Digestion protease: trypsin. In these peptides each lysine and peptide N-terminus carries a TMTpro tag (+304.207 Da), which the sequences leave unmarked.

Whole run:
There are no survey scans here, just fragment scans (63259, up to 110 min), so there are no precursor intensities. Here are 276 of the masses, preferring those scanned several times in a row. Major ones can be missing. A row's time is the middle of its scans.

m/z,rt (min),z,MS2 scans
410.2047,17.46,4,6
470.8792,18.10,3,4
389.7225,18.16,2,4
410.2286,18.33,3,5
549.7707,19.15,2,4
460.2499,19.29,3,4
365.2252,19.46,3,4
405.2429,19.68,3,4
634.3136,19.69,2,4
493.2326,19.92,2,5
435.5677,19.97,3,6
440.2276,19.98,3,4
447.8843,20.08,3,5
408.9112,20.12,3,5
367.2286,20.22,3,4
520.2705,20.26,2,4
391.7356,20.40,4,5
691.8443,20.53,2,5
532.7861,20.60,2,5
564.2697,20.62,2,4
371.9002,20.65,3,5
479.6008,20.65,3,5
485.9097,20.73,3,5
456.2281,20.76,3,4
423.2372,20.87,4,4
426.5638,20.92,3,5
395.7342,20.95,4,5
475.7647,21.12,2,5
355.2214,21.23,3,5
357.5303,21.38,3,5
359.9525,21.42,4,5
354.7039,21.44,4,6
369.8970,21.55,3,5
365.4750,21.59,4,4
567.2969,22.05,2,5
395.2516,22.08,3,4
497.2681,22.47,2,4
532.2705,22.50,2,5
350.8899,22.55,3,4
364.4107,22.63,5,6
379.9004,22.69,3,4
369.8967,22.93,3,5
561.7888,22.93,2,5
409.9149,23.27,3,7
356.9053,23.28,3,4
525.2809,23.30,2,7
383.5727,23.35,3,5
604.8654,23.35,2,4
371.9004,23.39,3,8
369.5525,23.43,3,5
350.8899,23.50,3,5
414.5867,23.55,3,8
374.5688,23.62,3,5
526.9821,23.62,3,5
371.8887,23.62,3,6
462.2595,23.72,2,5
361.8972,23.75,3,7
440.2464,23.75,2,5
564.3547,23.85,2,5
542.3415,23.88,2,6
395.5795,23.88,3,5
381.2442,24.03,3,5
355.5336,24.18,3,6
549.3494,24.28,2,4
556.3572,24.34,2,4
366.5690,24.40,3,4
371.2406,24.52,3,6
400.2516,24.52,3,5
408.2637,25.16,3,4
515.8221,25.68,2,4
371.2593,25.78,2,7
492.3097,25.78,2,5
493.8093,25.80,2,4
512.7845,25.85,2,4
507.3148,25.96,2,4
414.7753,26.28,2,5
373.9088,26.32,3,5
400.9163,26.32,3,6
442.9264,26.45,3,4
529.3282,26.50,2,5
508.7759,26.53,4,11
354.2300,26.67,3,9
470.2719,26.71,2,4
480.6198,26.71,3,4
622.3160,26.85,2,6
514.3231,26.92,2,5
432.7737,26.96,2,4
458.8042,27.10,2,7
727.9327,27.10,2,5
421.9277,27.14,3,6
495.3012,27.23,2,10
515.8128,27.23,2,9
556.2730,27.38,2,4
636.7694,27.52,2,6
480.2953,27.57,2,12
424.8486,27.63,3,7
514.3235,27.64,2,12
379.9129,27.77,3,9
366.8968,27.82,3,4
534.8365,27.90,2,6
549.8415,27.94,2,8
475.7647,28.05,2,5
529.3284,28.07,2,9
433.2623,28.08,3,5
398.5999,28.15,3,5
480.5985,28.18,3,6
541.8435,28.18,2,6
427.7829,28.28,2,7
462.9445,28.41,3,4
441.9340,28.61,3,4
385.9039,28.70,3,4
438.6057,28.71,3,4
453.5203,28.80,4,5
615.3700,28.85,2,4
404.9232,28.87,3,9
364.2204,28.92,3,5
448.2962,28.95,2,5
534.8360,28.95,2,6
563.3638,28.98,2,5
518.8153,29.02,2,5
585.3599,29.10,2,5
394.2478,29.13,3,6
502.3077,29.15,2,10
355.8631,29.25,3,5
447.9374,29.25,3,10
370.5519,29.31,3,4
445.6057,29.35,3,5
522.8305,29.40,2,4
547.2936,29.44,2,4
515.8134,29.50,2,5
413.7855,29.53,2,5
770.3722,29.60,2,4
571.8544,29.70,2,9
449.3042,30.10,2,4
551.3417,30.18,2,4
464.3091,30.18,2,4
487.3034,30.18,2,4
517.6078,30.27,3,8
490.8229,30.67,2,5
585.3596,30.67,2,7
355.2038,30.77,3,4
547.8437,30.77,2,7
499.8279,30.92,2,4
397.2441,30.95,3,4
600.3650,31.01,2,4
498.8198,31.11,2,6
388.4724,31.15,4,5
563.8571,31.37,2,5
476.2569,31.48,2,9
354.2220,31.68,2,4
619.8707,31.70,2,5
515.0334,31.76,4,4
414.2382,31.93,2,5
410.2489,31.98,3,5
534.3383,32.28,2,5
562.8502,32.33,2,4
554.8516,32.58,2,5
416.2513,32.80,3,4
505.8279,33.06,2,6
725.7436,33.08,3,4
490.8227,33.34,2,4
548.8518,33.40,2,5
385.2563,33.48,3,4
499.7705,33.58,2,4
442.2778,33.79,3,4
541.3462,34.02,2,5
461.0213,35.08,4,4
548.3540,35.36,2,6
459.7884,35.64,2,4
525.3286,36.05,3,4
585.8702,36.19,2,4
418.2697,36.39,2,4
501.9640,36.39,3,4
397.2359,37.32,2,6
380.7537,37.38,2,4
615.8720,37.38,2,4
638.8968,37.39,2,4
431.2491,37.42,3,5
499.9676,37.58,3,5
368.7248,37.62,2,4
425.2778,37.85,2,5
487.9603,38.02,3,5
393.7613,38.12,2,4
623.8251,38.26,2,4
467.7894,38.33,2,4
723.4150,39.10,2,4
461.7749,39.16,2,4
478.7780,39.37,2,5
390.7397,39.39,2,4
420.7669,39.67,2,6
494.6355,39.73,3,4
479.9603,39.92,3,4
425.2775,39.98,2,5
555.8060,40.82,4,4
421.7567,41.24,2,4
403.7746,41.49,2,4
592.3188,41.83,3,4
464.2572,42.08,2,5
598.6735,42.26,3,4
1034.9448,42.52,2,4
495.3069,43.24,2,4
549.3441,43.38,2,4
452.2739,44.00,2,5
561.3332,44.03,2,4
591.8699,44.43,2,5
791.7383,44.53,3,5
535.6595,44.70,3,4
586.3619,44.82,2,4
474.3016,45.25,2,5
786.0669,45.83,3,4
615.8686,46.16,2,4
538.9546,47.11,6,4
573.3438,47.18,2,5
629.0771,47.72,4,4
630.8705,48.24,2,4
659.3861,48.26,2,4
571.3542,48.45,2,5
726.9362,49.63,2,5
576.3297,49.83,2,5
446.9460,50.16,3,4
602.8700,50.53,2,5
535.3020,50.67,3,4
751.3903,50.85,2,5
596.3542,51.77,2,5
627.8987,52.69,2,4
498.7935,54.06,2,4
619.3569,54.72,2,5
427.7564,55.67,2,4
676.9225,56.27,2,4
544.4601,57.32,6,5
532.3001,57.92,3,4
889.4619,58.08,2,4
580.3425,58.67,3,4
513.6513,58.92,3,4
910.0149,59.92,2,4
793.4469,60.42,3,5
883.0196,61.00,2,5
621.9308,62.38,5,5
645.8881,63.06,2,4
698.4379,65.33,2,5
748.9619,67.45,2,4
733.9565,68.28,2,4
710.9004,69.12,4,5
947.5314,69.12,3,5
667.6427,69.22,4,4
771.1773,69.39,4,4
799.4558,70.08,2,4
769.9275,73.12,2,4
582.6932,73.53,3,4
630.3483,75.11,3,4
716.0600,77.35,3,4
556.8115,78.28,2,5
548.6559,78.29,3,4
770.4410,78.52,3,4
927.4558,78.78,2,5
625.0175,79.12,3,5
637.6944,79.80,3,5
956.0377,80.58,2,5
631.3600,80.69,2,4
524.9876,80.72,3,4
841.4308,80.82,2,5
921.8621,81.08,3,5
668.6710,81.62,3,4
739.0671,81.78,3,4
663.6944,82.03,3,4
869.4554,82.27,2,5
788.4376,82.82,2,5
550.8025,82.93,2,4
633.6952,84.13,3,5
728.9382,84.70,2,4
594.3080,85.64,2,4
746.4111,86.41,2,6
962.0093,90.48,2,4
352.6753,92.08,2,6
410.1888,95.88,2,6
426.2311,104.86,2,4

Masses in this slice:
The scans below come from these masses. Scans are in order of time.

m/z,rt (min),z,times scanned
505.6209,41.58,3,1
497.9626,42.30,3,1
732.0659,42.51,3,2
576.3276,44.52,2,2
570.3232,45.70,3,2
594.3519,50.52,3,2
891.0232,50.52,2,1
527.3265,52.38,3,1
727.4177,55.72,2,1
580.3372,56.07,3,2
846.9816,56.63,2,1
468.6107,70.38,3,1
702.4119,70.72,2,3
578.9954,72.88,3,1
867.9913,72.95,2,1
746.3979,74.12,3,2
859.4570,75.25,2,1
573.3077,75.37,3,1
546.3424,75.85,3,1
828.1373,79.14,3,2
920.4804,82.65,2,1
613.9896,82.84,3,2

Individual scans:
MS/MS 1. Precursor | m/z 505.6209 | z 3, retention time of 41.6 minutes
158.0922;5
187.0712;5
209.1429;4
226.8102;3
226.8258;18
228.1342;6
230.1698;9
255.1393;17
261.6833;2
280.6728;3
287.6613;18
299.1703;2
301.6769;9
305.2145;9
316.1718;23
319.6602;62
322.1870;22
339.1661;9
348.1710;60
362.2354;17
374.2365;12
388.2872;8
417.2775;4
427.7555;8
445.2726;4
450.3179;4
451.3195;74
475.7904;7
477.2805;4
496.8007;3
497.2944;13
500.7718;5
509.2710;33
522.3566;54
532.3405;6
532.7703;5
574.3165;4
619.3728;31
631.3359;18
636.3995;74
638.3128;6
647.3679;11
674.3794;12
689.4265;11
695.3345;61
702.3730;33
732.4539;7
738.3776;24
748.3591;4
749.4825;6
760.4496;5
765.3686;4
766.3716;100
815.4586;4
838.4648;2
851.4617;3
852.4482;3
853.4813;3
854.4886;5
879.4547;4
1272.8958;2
Assigned peaks: internal-EG = 187.0712, internal-IN = 228.1342, y2^2 = 261.6833, internal-AIN = 299.1703, whole tag = 305.2145, b1 = 362.2354, b2-64 = 445.2726, y1 = 451.3195, b2 = 509.2710, y2 = 522.3566, b3-64 = 574.3165, y3-17 = 619.3728, b4-64 = 631.3359, y3 = 636.3995, b3 = 638.3128, b4 = 695.3345, b5-64 = 702.3730, y4-17 = 732.4539, a5 = 738.3776, b5-18 = 748.3591, y4 = 749.4825, b5 = 766.3716, b6-64 = 815.4586, a6 = 851.4617, b6 = 879.4547
Best match: GM(+15.99)EGAINAK, 99%

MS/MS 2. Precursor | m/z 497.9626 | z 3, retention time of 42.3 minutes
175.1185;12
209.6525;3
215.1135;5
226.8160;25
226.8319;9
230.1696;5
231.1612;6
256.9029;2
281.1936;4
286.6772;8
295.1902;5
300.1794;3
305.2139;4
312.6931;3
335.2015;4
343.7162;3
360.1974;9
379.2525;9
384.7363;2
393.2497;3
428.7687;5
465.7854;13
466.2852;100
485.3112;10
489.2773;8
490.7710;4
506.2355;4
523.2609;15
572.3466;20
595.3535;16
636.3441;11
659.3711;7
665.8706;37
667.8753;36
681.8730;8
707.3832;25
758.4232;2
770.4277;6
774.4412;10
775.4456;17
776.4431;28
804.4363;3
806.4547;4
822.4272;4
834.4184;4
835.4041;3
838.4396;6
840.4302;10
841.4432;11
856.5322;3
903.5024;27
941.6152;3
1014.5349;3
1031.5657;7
Assigned peaks: y1 = 175.1185, y2-17 = 215.1135, b1^2 = 231.1612, b2-17^2 = 286.6772, b2^2 = 295.1902, whole tag = 305.2139, b3-17^2 = 335.2015, b3^2 = 343.7162, y4 = 360.1974, b4-17^2 = 384.7363, b4^2 = 393.2497, b5^2 = 428.7687, b6^2 = 485.3112, y5-17 = 506.2355, y5 = 523.2609, b2-17 = 572.3466, b8^2 = 595.3535, y6 = 636.3441, y7 = 707.3832, y8 = 806.4547, b5 = 856.5322, y9 = 903.5024, y10-17 = 1014.5349, y10 = 1031.5657
Best match: RQPVAIYGAGR, 99%

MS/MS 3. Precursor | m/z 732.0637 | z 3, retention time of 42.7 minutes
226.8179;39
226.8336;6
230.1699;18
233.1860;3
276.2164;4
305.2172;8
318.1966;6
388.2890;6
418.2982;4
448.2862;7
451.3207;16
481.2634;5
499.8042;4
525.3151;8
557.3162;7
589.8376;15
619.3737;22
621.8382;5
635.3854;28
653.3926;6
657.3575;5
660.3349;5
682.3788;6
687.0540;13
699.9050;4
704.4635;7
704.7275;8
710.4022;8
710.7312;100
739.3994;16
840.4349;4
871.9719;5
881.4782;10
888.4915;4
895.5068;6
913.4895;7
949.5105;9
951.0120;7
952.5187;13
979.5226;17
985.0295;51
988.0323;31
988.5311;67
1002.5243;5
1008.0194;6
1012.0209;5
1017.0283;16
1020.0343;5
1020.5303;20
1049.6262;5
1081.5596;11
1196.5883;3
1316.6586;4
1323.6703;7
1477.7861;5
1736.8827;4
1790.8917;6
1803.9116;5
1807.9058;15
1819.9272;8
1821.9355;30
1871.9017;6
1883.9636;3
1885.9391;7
Assigned peaks: whole tag = 305.2172, y1 = 451.3207, b3^2 = 499.8042, b4^2 = 557.3162, b5^2 = 621.8382, y2-18 = 635.3854, y2 = 653.3926, b6^2 = 657.3575, precursor-64^3 = 710.7312, y10^2 = 871.9719, y5 = 881.4782, y6 = 952.5187, b4-64 = 1049.6262, y7 = 1081.5596, y8 = 1196.5883, b9-64 = 1477.7861
Best match: M(+15.99)NKDEAGGNW(+15.99)K, 40%

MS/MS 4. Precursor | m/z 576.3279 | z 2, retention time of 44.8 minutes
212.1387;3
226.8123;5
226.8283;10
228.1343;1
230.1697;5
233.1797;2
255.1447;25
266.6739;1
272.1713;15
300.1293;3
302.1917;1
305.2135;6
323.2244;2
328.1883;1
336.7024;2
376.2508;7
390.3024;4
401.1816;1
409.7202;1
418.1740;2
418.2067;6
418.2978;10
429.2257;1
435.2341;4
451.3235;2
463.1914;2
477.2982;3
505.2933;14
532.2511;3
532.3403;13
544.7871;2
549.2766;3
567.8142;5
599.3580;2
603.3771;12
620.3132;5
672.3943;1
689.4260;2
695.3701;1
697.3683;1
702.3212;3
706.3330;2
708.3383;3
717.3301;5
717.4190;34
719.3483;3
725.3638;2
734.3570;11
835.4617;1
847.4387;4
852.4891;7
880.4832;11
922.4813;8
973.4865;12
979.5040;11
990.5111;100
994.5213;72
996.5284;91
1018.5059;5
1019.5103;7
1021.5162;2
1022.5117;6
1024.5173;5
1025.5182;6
Assigned peaks: y2-17 = 255.1447, y2 = 272.1713, internal-NAN = 300.1293, whole tag = 305.2135, a1 = 390.3024, y3-17 = 418.2067, b1 = 418.2978, y3 = 435.2341, internal-NANY = 463.1914, y4-17 = 532.2511, b2 = 532.3403, y4 = 549.2766, precursor-17^2 = 567.8142, b3 = 603.3771, y5 = 620.3132, a4 = 689.4260, y6-17 = 717.3301, b4 = 717.4190, y6 = 734.3570, a5 = 852.4891, b5 = 880.4832
Best match: LNANYPR, 99%

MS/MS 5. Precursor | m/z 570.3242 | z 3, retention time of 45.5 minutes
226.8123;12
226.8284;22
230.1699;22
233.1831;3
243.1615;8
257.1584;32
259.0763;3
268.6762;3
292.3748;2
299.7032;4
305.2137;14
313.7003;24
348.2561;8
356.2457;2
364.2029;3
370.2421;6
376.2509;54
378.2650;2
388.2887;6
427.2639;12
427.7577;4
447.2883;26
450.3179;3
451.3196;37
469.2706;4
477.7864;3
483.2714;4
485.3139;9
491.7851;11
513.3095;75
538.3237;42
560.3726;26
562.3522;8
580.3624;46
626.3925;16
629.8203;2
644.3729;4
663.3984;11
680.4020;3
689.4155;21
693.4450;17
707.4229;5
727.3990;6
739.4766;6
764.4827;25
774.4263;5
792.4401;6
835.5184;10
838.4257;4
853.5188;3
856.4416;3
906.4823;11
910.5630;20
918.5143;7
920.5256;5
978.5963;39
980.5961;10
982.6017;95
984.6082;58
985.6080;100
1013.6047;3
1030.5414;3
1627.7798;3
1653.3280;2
Assigned peaks: b2^2 = 257.1584, whole tag = 305.2137, b3^2 = 313.7003, a1 = 348.2561, y3^2 = 364.2029, b4^2 = 370.2421, b1 = 376.2509, b5^2 = 427.2639, y1 = 451.3196, b6-17^2 = 483.2714, a2 = 485.3139, b6^2 = 491.7851, b2 = 513.3095, y2-18 = 562.3522, y2 = 580.3624, b3 = 626.3925, b8^2 = 629.8203, y3-64 = 663.3984, y3 = 727.3990, b4 = 739.4766, y4-64 = 792.4401, y4-18 = 838.4257, b5 = 853.5188, y4 = 856.4416, y5-64 = 906.4823
Best match: AHILNEM(+15.99)EK, 99%

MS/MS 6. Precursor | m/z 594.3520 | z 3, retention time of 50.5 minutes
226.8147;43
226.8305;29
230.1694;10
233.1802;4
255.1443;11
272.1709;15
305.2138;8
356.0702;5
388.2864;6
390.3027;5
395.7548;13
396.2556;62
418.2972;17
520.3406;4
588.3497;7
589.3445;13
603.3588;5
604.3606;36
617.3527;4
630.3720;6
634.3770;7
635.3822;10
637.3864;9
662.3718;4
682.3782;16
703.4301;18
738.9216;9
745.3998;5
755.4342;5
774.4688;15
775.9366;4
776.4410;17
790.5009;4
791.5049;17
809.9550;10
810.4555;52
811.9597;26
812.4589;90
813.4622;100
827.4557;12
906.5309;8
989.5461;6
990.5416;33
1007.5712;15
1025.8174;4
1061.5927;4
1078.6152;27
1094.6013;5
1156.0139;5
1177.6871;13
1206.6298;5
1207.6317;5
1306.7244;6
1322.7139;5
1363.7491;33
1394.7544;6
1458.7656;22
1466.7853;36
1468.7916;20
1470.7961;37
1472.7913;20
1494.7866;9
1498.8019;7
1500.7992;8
Assigned peaks: y2-17 = 255.1443, y2 = 272.1709, whole tag = 305.2138, a1 = 390.3027, y4^2 = 396.2556, b1 = 418.2972, precursor-18^3 = 588.3497, y8^2 = 589.3445, b3 = 604.3606, y10^2 = 682.3782, b4 = 703.4301, b9^2 = 755.4342, b5 = 774.4688, y4 = 791.5049, y5 = 906.5309, b7 = 990.5416, y6 = 1007.5712, y7-17 = 1061.5927, y7 = 1078.6152, y8 = 1177.6871, y9 = 1306.7244, y10 = 1363.7491
Best match: LGEVATDSKPR, 99%

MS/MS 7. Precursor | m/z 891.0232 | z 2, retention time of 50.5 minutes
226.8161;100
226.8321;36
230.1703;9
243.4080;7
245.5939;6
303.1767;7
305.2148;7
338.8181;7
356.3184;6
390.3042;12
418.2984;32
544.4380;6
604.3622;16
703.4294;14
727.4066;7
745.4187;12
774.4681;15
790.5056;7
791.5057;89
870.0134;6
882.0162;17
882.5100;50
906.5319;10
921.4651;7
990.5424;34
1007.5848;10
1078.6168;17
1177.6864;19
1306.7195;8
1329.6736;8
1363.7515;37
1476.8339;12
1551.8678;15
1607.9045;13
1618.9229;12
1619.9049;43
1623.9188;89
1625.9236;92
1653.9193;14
The same neutral mass as scan 6, at another charge and at about the same time. The peaks in common include scan 6's b7, y4, y5, y6, y7, y8, y9 and y10.
Assigned peaks: whole tag = 305.2148, a1 = 390.3042, b1 = 418.2984, b3 = 604.3622, b4 = 703.4294, b5 = 774.4681, y4 = 791.5057, precursor-18^2 = 882.0162, precursor-17^2 = 882.5100, y5 = 906.5319, b7 = 990.5424, y6 = 1007.5848, y7 = 1078.6168, y8 = 1177.6864, y9 = 1306.7195, y10 = 1363.7515
Best match: LGEVATDSKPR, 99%

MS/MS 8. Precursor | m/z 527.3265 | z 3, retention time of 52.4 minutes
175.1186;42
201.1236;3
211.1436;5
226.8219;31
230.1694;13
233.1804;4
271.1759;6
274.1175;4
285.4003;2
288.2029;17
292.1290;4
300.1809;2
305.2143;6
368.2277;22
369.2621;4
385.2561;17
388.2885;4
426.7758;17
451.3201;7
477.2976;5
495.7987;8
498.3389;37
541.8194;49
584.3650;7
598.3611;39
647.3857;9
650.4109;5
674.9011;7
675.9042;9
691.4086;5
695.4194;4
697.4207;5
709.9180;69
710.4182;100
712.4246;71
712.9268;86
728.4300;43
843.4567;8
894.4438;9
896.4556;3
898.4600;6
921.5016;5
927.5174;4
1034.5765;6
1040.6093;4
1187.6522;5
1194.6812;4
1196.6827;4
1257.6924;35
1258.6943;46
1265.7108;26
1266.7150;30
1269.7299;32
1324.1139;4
Assigned peaks: y1 = 175.1186, internal-LP = 211.1436, y2-17 = 271.1759, y2 = 288.2029, whole tag = 305.2143, y3-17 = 368.2277, b1^2 = 369.2621, y3 = 385.2561, b2^2 = 426.7758, b3^2 = 477.2976, y4 = 498.3389, b4^2 = 541.8194, b5^2 = 598.3611, y6-18 = 710.4182, y6 = 728.4300, y7 = 843.4567
Best match: KDTELPIR, 99%

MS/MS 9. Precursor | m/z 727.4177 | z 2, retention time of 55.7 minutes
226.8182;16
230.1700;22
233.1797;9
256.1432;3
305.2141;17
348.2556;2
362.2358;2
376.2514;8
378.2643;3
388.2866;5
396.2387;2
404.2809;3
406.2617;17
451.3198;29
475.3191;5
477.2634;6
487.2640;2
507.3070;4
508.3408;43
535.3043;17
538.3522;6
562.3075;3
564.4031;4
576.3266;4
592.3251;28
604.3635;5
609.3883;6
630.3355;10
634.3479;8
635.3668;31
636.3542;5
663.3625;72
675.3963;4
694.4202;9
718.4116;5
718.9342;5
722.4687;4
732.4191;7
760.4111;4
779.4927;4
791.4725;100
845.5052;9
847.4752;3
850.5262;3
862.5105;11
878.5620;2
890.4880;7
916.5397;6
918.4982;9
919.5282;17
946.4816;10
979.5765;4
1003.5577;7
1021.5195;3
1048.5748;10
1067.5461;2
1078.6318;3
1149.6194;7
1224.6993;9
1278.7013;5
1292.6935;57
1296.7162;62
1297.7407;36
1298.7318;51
Assigned peaks: whole tag = 305.2141, a1 = 378.2643, y4^2 = 396.2387, b1 = 406.2617, y1 = 451.3198, a2 = 507.3070, y2 = 508.3408, b2 = 535.3043, b3 = 592.3251, a4 = 635.3668, b4 = 663.3625, y3 = 694.4202, precursor-18^2 = 718.4116, a5 = 732.4191, b5 = 760.4111, y4 = 791.4725, y5 = 862.5105, y6 = 919.5282, y7 = 1048.5748
Best match: TEGAPWGK, 99%

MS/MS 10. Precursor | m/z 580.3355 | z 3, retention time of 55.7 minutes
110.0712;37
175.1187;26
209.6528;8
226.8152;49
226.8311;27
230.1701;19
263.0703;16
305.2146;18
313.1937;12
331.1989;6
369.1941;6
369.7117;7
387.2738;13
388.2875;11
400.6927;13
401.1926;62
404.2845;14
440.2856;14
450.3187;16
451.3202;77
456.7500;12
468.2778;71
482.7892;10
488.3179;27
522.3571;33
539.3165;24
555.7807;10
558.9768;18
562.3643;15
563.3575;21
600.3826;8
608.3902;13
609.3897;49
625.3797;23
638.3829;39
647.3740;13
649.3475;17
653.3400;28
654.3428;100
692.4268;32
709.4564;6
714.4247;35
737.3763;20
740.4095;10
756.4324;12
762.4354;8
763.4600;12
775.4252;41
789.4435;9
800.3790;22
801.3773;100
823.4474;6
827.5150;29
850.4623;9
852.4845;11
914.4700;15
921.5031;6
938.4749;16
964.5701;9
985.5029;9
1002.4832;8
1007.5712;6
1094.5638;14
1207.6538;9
Assigned peaks: H immonium = 110.0712, y1 = 175.1187, whole tag = 305.2146, y3 = 387.2738, b1 = 404.2845, b6^2 = 456.7500, y8^2 = 482.7892, y5 = 600.3826, b4 = 647.3740, y6 = 714.4247, b5 = 775.4252, y7 = 827.5150, y8 = 964.5701, b7-18 = 1007.5712
Best match: VEGGQHLNVNVLR, 99%
Looks chimeric with: YADM(+15.99)LAM(+15.99)SAK (3+), giving y1 = 451.3202, y2 = 522.3571, b2 = 539.3165, y3 = 609.3897, b3 = 654.3428, b4 = 801.3773, b5 = 914.4700, b6 = 985.5029

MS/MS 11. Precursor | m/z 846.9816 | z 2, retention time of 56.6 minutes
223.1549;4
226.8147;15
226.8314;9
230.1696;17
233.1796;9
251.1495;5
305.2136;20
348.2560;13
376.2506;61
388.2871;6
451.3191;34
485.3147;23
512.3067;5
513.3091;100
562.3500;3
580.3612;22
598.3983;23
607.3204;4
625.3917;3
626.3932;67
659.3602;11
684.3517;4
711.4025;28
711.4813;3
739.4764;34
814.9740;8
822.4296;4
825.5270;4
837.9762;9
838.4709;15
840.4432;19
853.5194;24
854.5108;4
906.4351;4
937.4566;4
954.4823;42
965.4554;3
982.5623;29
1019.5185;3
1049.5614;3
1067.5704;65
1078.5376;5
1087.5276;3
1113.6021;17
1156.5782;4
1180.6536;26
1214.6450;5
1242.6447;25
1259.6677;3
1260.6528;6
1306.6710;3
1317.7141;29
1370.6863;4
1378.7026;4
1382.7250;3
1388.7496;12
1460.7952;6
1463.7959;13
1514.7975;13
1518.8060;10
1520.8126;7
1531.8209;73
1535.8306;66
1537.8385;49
Against scan 5, this peptide measures about 16.00 Da lighter. Shared peaks include scan 5's b1, b2, b3, b4, b5, y1 and y2. Moved by the same mass: that scan's y3 to 711.4025, y4 to 840.4432.
Assigned peaks: internal-HI-28 = 223.1549, internal-HI = 251.1495, whole tag = 305.2136, a1 = 348.2560, b1 = 376.2506, y1 = 451.3191, a2 = 485.3147, b2 = 513.3091, y2-18 = 562.3500, y2 = 580.3612, a3 = 598.3983, b3 = 626.3932, y8^2 = 659.3602, y3 = 711.4025, a4 = 711.4813, b4 = 739.4764, y4-18 = 822.4296, a5 = 825.5270, precursor-18^2 = 837.9762, precursor-17^2 = 838.4709, y4 = 840.4432, b5 = 853.5194, y5-17 = 937.4566, y5 = 954.4823, b6 = 982.5623, y6-18 = 1049.5614, y6 = 1067.5704, b7 = 1113.6021, y7 = 1180.6536, a8 = 1214.6450, b8 = 1242.6447, y8 = 1317.7141
Best match: AHILNEMEK, 99%

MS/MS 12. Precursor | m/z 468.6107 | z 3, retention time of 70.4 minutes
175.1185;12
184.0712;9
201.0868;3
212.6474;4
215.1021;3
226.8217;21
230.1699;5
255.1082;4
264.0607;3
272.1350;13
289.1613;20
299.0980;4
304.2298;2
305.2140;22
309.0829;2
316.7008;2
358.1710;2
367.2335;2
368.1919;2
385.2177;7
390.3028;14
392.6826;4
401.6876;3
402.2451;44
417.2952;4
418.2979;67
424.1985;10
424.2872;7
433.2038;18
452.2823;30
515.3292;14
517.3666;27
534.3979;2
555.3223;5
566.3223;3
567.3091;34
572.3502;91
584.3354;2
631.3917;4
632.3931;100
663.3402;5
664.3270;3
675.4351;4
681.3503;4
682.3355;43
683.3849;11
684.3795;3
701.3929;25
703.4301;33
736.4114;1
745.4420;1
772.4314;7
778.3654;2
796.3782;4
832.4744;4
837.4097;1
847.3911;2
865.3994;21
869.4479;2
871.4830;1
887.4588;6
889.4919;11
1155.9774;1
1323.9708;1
Assigned peaks: y1 = 175.1185, internal-AE = 201.0868, internal-VD = 215.1021, y2-17 = 272.1350, y2 = 289.1613, whole tag = 305.2140, y3-17 = 385.2177, a1 = 390.3028, y3 = 402.2451, b1 = 418.2979, y4 = 515.3292, b2 = 517.3666, y5-17 = 555.3223, y5 = 572.3502, b3 = 632.3931, a4 = 675.4351, y6-18 = 683.3849, y6 = 701.3929, b4 = 703.4301, y7 = 772.4314, b5 = 832.4744, y8-18 = 869.4479, b6-18 = 871.4830, y8 = 887.4588, b6 = 889.4919
Best match: LVDAEGLINR, 99%

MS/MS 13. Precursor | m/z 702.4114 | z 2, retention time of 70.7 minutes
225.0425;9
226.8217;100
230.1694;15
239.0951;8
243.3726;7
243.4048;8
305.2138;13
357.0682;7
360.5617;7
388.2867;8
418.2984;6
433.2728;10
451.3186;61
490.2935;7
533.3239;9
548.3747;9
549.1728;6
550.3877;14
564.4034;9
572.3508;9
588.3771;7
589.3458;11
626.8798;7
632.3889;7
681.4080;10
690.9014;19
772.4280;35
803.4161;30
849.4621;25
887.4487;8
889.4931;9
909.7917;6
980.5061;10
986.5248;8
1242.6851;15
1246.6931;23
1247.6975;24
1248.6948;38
The same neutral mass as scan 12, at another charge and at about the same time. The peaks in common include scan 12's b1, b3, b6, y5, y7 and y8.
Assigned peaks: whole tag = 305.2138, b1 = 418.2984, y5 = 572.3508, b3 = 632.3889, y7 = 772.4280, y8 = 887.4487, b6 = 889.4931, y9 = 986.5248
Best match: LVDAEGLINR, 90%

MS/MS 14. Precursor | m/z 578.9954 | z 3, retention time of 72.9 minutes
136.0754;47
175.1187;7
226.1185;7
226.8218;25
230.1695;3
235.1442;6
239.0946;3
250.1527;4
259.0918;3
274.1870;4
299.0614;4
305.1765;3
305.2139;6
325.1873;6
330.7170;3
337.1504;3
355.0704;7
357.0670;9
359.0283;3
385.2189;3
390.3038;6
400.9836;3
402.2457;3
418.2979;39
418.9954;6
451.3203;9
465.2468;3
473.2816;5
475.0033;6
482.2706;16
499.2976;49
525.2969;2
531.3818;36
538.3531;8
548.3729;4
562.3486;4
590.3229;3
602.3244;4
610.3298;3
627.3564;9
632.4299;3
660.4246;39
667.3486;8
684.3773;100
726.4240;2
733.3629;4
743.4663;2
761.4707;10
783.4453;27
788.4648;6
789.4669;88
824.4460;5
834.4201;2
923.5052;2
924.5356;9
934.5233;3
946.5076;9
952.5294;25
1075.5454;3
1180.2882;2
Assigned peaks: Y immonium = 136.0754, y1 = 175.1187, internal-QP = 226.1185, y4^2 = 250.1527, internal-EE = 259.0918, y2 = 274.1870, whole tag = 305.2139, internal-PQV = 325.1873, y3-17 = 385.2189, a1 = 390.3038, y3 = 402.2457, b1 = 418.2979, y8-17^2 = 465.2468, y4-17 = 482.2706, y4 = 499.2976, b2 = 531.3818, y5-17 = 610.3298, y5 = 627.3564, a3 = 632.4299, b3 = 660.4246, y6-17 = 667.3486, y6 = 684.3773, a4 = 761.4707, y7 = 783.4453, b4 = 789.4669, a5 = 924.5356, b5-18 = 934.5233, y8 = 946.5076, b5 = 952.5294, y9 = 1075.5454
Best match: LLEEYVGQPQVR, 99%

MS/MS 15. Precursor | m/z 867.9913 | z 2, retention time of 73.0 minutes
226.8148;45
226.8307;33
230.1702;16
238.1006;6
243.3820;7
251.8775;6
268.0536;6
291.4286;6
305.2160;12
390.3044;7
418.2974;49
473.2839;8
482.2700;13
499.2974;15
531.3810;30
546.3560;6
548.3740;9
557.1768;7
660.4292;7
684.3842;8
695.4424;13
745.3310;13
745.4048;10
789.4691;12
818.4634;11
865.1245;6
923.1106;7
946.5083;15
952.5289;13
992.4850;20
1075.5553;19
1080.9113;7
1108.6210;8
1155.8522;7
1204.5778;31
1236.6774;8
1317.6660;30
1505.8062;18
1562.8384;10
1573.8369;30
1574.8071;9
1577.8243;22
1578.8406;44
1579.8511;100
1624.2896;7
Same neutral mass as scan 14, in a different charge state and at about the same time. Shared peaks include that scan's b2, b3, b4, b5, y4, y6, y8 and y9.
Assigned peaks: whole tag = 305.2160, a1 = 390.3044, b1 = 418.2974, y4-17 = 482.2700, y4 = 499.2974, b2 = 531.3810, b3 = 660.4292, y6 = 684.3842, b4 = 789.4691, y8 = 946.5083, b5 = 952.5289, y9 = 1075.5553, b7 = 1108.6210, y10 = 1204.5778, b8 = 1236.6774, y11 = 1317.6660
Best match: LLEEYVGQPQVR, 99%

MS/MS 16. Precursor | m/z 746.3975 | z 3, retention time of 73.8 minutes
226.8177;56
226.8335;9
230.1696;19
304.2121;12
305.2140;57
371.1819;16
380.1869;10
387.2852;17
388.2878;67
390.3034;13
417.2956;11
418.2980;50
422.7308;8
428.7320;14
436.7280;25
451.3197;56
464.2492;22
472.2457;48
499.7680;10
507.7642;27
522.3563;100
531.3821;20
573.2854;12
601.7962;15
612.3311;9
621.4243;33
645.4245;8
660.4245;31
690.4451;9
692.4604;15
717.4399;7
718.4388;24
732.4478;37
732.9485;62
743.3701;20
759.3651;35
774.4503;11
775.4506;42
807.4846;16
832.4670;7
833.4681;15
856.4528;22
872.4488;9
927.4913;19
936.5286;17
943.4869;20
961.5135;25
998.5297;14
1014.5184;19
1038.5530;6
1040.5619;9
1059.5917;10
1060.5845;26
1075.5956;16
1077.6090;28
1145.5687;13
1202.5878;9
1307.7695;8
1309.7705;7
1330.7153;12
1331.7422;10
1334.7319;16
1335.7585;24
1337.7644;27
Assigned peaks: whole tag = 305.2140, y1 = 451.3197, y2 = 522.3563, b3 = 612.3311, y3 = 621.4243, y4 = 692.4604, b4 = 759.3651, y5 = 807.4846, b5 = 872.4488, y6 = 936.5286, b6 = 943.4869, b7 = 1014.5184, y8-17 = 1075.5956, b8 = 1145.5687, b9 = 1202.5878
Best match: YGSM(+15.99)IAAMGVEDAVAK, 70%; YGSM(+15.99)LAAMGVEDAVAK, 20%

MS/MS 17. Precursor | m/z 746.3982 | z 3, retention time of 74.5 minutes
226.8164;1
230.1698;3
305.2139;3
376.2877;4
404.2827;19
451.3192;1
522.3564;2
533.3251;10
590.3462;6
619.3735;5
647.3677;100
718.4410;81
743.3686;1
Assigned peaks: whole tag = 305.2139, y1 = 451.3192, y2 = 522.3564, b4 = 743.3686
Best match: YGSMIAAM(+15.99)GVEDAVAK, 40%; YGSMLAAM(+15.99)GVEDAVAK, 15%

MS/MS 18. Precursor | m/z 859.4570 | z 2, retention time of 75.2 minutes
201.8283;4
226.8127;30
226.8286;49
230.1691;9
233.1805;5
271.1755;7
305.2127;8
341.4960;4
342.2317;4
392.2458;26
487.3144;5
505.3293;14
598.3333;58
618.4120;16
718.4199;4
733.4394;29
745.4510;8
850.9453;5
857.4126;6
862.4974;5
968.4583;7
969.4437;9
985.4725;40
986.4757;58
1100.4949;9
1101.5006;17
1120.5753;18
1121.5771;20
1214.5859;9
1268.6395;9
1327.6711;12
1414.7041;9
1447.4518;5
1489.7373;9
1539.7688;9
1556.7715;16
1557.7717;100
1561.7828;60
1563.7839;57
Assigned peaks: y2-17 = 271.1755, whole tag = 305.2127, b1 = 392.2458, b2-18 = 487.3144, b2 = 505.3293, y4 = 598.3333, b3 = 618.4120, b4 = 733.4394, precursor-17^2 = 850.9453, y7 = 857.4126, y8 = 985.4725, y9 = 1100.4949, b8 = 1120.5753, b8 13C = 1121.5771
Best match: SLIDQSGDFYLR, 99%

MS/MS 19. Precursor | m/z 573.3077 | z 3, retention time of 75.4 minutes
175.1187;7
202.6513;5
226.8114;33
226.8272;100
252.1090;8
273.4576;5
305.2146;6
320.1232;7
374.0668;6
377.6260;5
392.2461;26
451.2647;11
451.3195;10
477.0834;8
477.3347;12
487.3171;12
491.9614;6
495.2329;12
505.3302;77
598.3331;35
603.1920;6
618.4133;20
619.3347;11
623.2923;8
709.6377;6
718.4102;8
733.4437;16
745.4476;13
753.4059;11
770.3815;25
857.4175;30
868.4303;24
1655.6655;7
Same neutral mass as scan 18, at another charge and at about the same time. Recurring here: that scan's b1, b2, b3, b4, y4 and y7.
Assigned peaks: y1 = 175.1187, whole tag = 305.2146, internal-GDF = 320.1232, b1 = 392.2461, y3 = 451.2647, a2 = 477.3347, b2-18 = 487.3171, b2 = 505.3302, y4 = 598.3331, b3 = 618.4133, b4 = 733.4437, y6 = 770.3815, y7 = 857.4175
Best match: SLIDQSGDFYLR, 99%

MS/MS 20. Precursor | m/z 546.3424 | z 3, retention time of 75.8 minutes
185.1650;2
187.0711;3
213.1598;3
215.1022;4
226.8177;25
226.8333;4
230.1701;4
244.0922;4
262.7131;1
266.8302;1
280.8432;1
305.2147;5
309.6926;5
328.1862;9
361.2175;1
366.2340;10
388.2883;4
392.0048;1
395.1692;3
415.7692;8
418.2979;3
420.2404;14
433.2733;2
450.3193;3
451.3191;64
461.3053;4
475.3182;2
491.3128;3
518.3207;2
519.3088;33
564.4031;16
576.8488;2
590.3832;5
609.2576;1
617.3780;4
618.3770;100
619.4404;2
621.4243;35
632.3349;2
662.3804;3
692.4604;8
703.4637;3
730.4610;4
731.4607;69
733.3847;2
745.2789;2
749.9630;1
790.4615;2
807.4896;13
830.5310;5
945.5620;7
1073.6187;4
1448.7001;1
Assigned peaks: internal-VL-28 = 185.1650, internal-DA = 187.0711, internal-VL = 213.1598, internal-VD = 215.1022, internal-DAG = 244.0922, whole tag = 305.2147, internal-LVD = 328.1862, b1 = 420.2404, y1 = 451.3191, a2 = 491.3128, b2 = 519.3088, y2 = 564.4031, a3 = 590.3832, b3 = 618.3770, y3 = 621.4243, y4 = 692.4604, a4 = 703.4637, b4 = 731.4607, y5-17 = 790.4615, y5 = 807.4896, b5 = 830.5310, b6 = 945.5620, b8 = 1073.6187
Best match: DVVLVDAGLK, 99%

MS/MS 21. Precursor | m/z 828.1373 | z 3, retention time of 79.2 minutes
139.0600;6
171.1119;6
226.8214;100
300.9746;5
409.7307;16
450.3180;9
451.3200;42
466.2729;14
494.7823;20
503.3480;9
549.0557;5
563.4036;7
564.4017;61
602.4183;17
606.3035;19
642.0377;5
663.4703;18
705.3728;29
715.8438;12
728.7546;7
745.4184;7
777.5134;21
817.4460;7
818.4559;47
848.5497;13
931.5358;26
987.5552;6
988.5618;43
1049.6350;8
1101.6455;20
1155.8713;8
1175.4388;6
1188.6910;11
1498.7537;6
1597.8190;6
Assigned peaks: internal-LG = 171.1119, y1 = 451.3200, y2 = 564.4017, b3 = 606.3035, y3 = 663.4703, b4 = 705.3728, y4 = 777.5134, b5 = 818.4559, y5 = 848.5497, b6 = 931.5358, y17-18^2 = 987.5552, b7 = 988.5618, b8 = 1101.6455
Best match: EGDVLLGISTSGNSANVIK, 99%

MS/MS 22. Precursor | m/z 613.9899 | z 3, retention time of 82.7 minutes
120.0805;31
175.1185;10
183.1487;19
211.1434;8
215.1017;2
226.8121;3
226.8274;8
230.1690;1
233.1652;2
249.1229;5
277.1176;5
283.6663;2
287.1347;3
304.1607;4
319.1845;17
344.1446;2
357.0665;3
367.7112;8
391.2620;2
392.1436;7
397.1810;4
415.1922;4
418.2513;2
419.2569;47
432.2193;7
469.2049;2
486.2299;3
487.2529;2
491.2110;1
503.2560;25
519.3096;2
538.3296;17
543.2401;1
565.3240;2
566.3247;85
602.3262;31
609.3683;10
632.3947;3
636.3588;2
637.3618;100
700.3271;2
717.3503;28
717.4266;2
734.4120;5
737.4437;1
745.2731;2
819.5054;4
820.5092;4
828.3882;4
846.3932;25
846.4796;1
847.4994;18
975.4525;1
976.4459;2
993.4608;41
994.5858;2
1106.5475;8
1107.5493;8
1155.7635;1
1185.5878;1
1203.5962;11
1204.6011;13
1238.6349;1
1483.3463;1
Assigned peaks: F immonium = 120.0805, y1 = 175.1185, internal-PI-28 = 183.1487, internal-PI = 211.1434, internal-DV = 215.1017, internal-FE-28 = 249.1229, internal-FE = 277.1176, y2-17 = 287.1347, y2 = 304.1607, internal-EDV = 344.1446, a1 = 391.2620, internal-FED = 392.1436, y3-17 = 415.1922, b1 = 419.2569, y3 = 432.2193, y4-17 = 486.2299, internal-PIFE = 487.2529, internal-FEDV = 491.2110, y4 = 503.2560, a2 = 538.3296, b2 = 566.3247, y5 = 602.3262, a3 = 609.3683, b3 = 637.3618, y6-17 = 700.3271, y6 = 717.3503, b4 = 734.4120, a5 = 819.5054, a5 13C = 820.5092, y7-18 = 828.3882, y7 = 846.3932, b5 = 847.4994, y8-18 = 975.4525, y8 = 993.4608, y9 = 1106.5475, y9 13C = 1107.5493, y10-18 = 1185.5878, y10 = 1203.5962, y10 13C = 1204.6011, b8 = 1238.6349
Best match: NFAPIFEDVAQER, 99%

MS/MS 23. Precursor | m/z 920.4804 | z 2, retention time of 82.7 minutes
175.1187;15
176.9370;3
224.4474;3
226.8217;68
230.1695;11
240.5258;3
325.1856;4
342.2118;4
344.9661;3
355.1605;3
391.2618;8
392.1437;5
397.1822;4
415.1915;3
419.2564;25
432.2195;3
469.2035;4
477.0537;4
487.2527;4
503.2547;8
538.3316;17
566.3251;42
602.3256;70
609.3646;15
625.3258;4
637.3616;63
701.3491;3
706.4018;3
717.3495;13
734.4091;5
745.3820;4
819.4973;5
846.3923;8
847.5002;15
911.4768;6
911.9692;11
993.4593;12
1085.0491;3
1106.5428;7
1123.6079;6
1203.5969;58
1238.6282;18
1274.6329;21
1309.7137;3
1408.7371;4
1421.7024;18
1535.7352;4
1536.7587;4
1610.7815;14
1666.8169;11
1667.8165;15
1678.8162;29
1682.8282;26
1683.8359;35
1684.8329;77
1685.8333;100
Same neutral mass as scan 22, in a different charge state and at about the same time. Shared peaks include that scan's y3, y4, y5, y6, y7, y8, y9 and y10.
Assigned peaks: y1 = 175.1187, a1 = 391.2618, internal-FED = 392.1437, y3-17 = 415.1915, b1 = 419.2564, y3 = 432.2195, internal-PIFE = 487.2527, y4 = 503.2547, a2 = 538.3316, b2 = 566.3251, y5 = 602.3256, a3 = 609.3646, b3 = 637.3616, internal-PIFEDV = 701.3491, y6 = 717.3495, b4 = 734.4091, a5 = 819.4973, y7 = 846.3923, b5 = 847.5002, precursor-18^2 = 911.4768, precursor-17^2 = 911.9692, y8 = 993.4593, y9 = 1106.5428, b7 = 1123.6079, y10 = 1203.5969, b8 = 1238.6282, y11 = 1274.6329, b10 = 1408.7371, y12 = 1421.7024
Best match: NFAPIFEDVAQER, 99%

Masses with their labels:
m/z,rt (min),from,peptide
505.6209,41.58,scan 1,GM(+15.99)EGAINAK
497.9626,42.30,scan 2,RQPVAIYGAGR
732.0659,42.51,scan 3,M(+15.99)NKDEAGGNW(+15.99)K (only a guess)
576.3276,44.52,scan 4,LNANYPR
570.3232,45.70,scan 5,AHILNEM(+15.99)EK
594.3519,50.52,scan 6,LGEVATDSKPR
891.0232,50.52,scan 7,LGEVATDSKPR
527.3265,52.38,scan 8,KDTELPIR
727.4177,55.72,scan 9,TEGAPWGK
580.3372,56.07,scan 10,VEGGQHLNVNVLR
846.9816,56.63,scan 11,AHILNEMEK
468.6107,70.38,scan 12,LVDAEGLINR
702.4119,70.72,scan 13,LVDAEGLINR
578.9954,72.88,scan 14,LLEEYVGQPQVR
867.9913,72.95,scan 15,LLEEYVGQPQVR
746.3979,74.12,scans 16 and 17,YGSM(+15.99)IAAMGVEDAVAK (I or L uncertain)
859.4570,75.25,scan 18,SLIDQSGDFYLR
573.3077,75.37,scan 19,SLIDQSGDFYLR
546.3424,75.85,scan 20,DVVLVDAGLK
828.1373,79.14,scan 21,EGDVLLGISTSGNSANVIK
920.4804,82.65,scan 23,NFAPIFEDVAQER
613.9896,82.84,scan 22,NFAPIFEDVAQER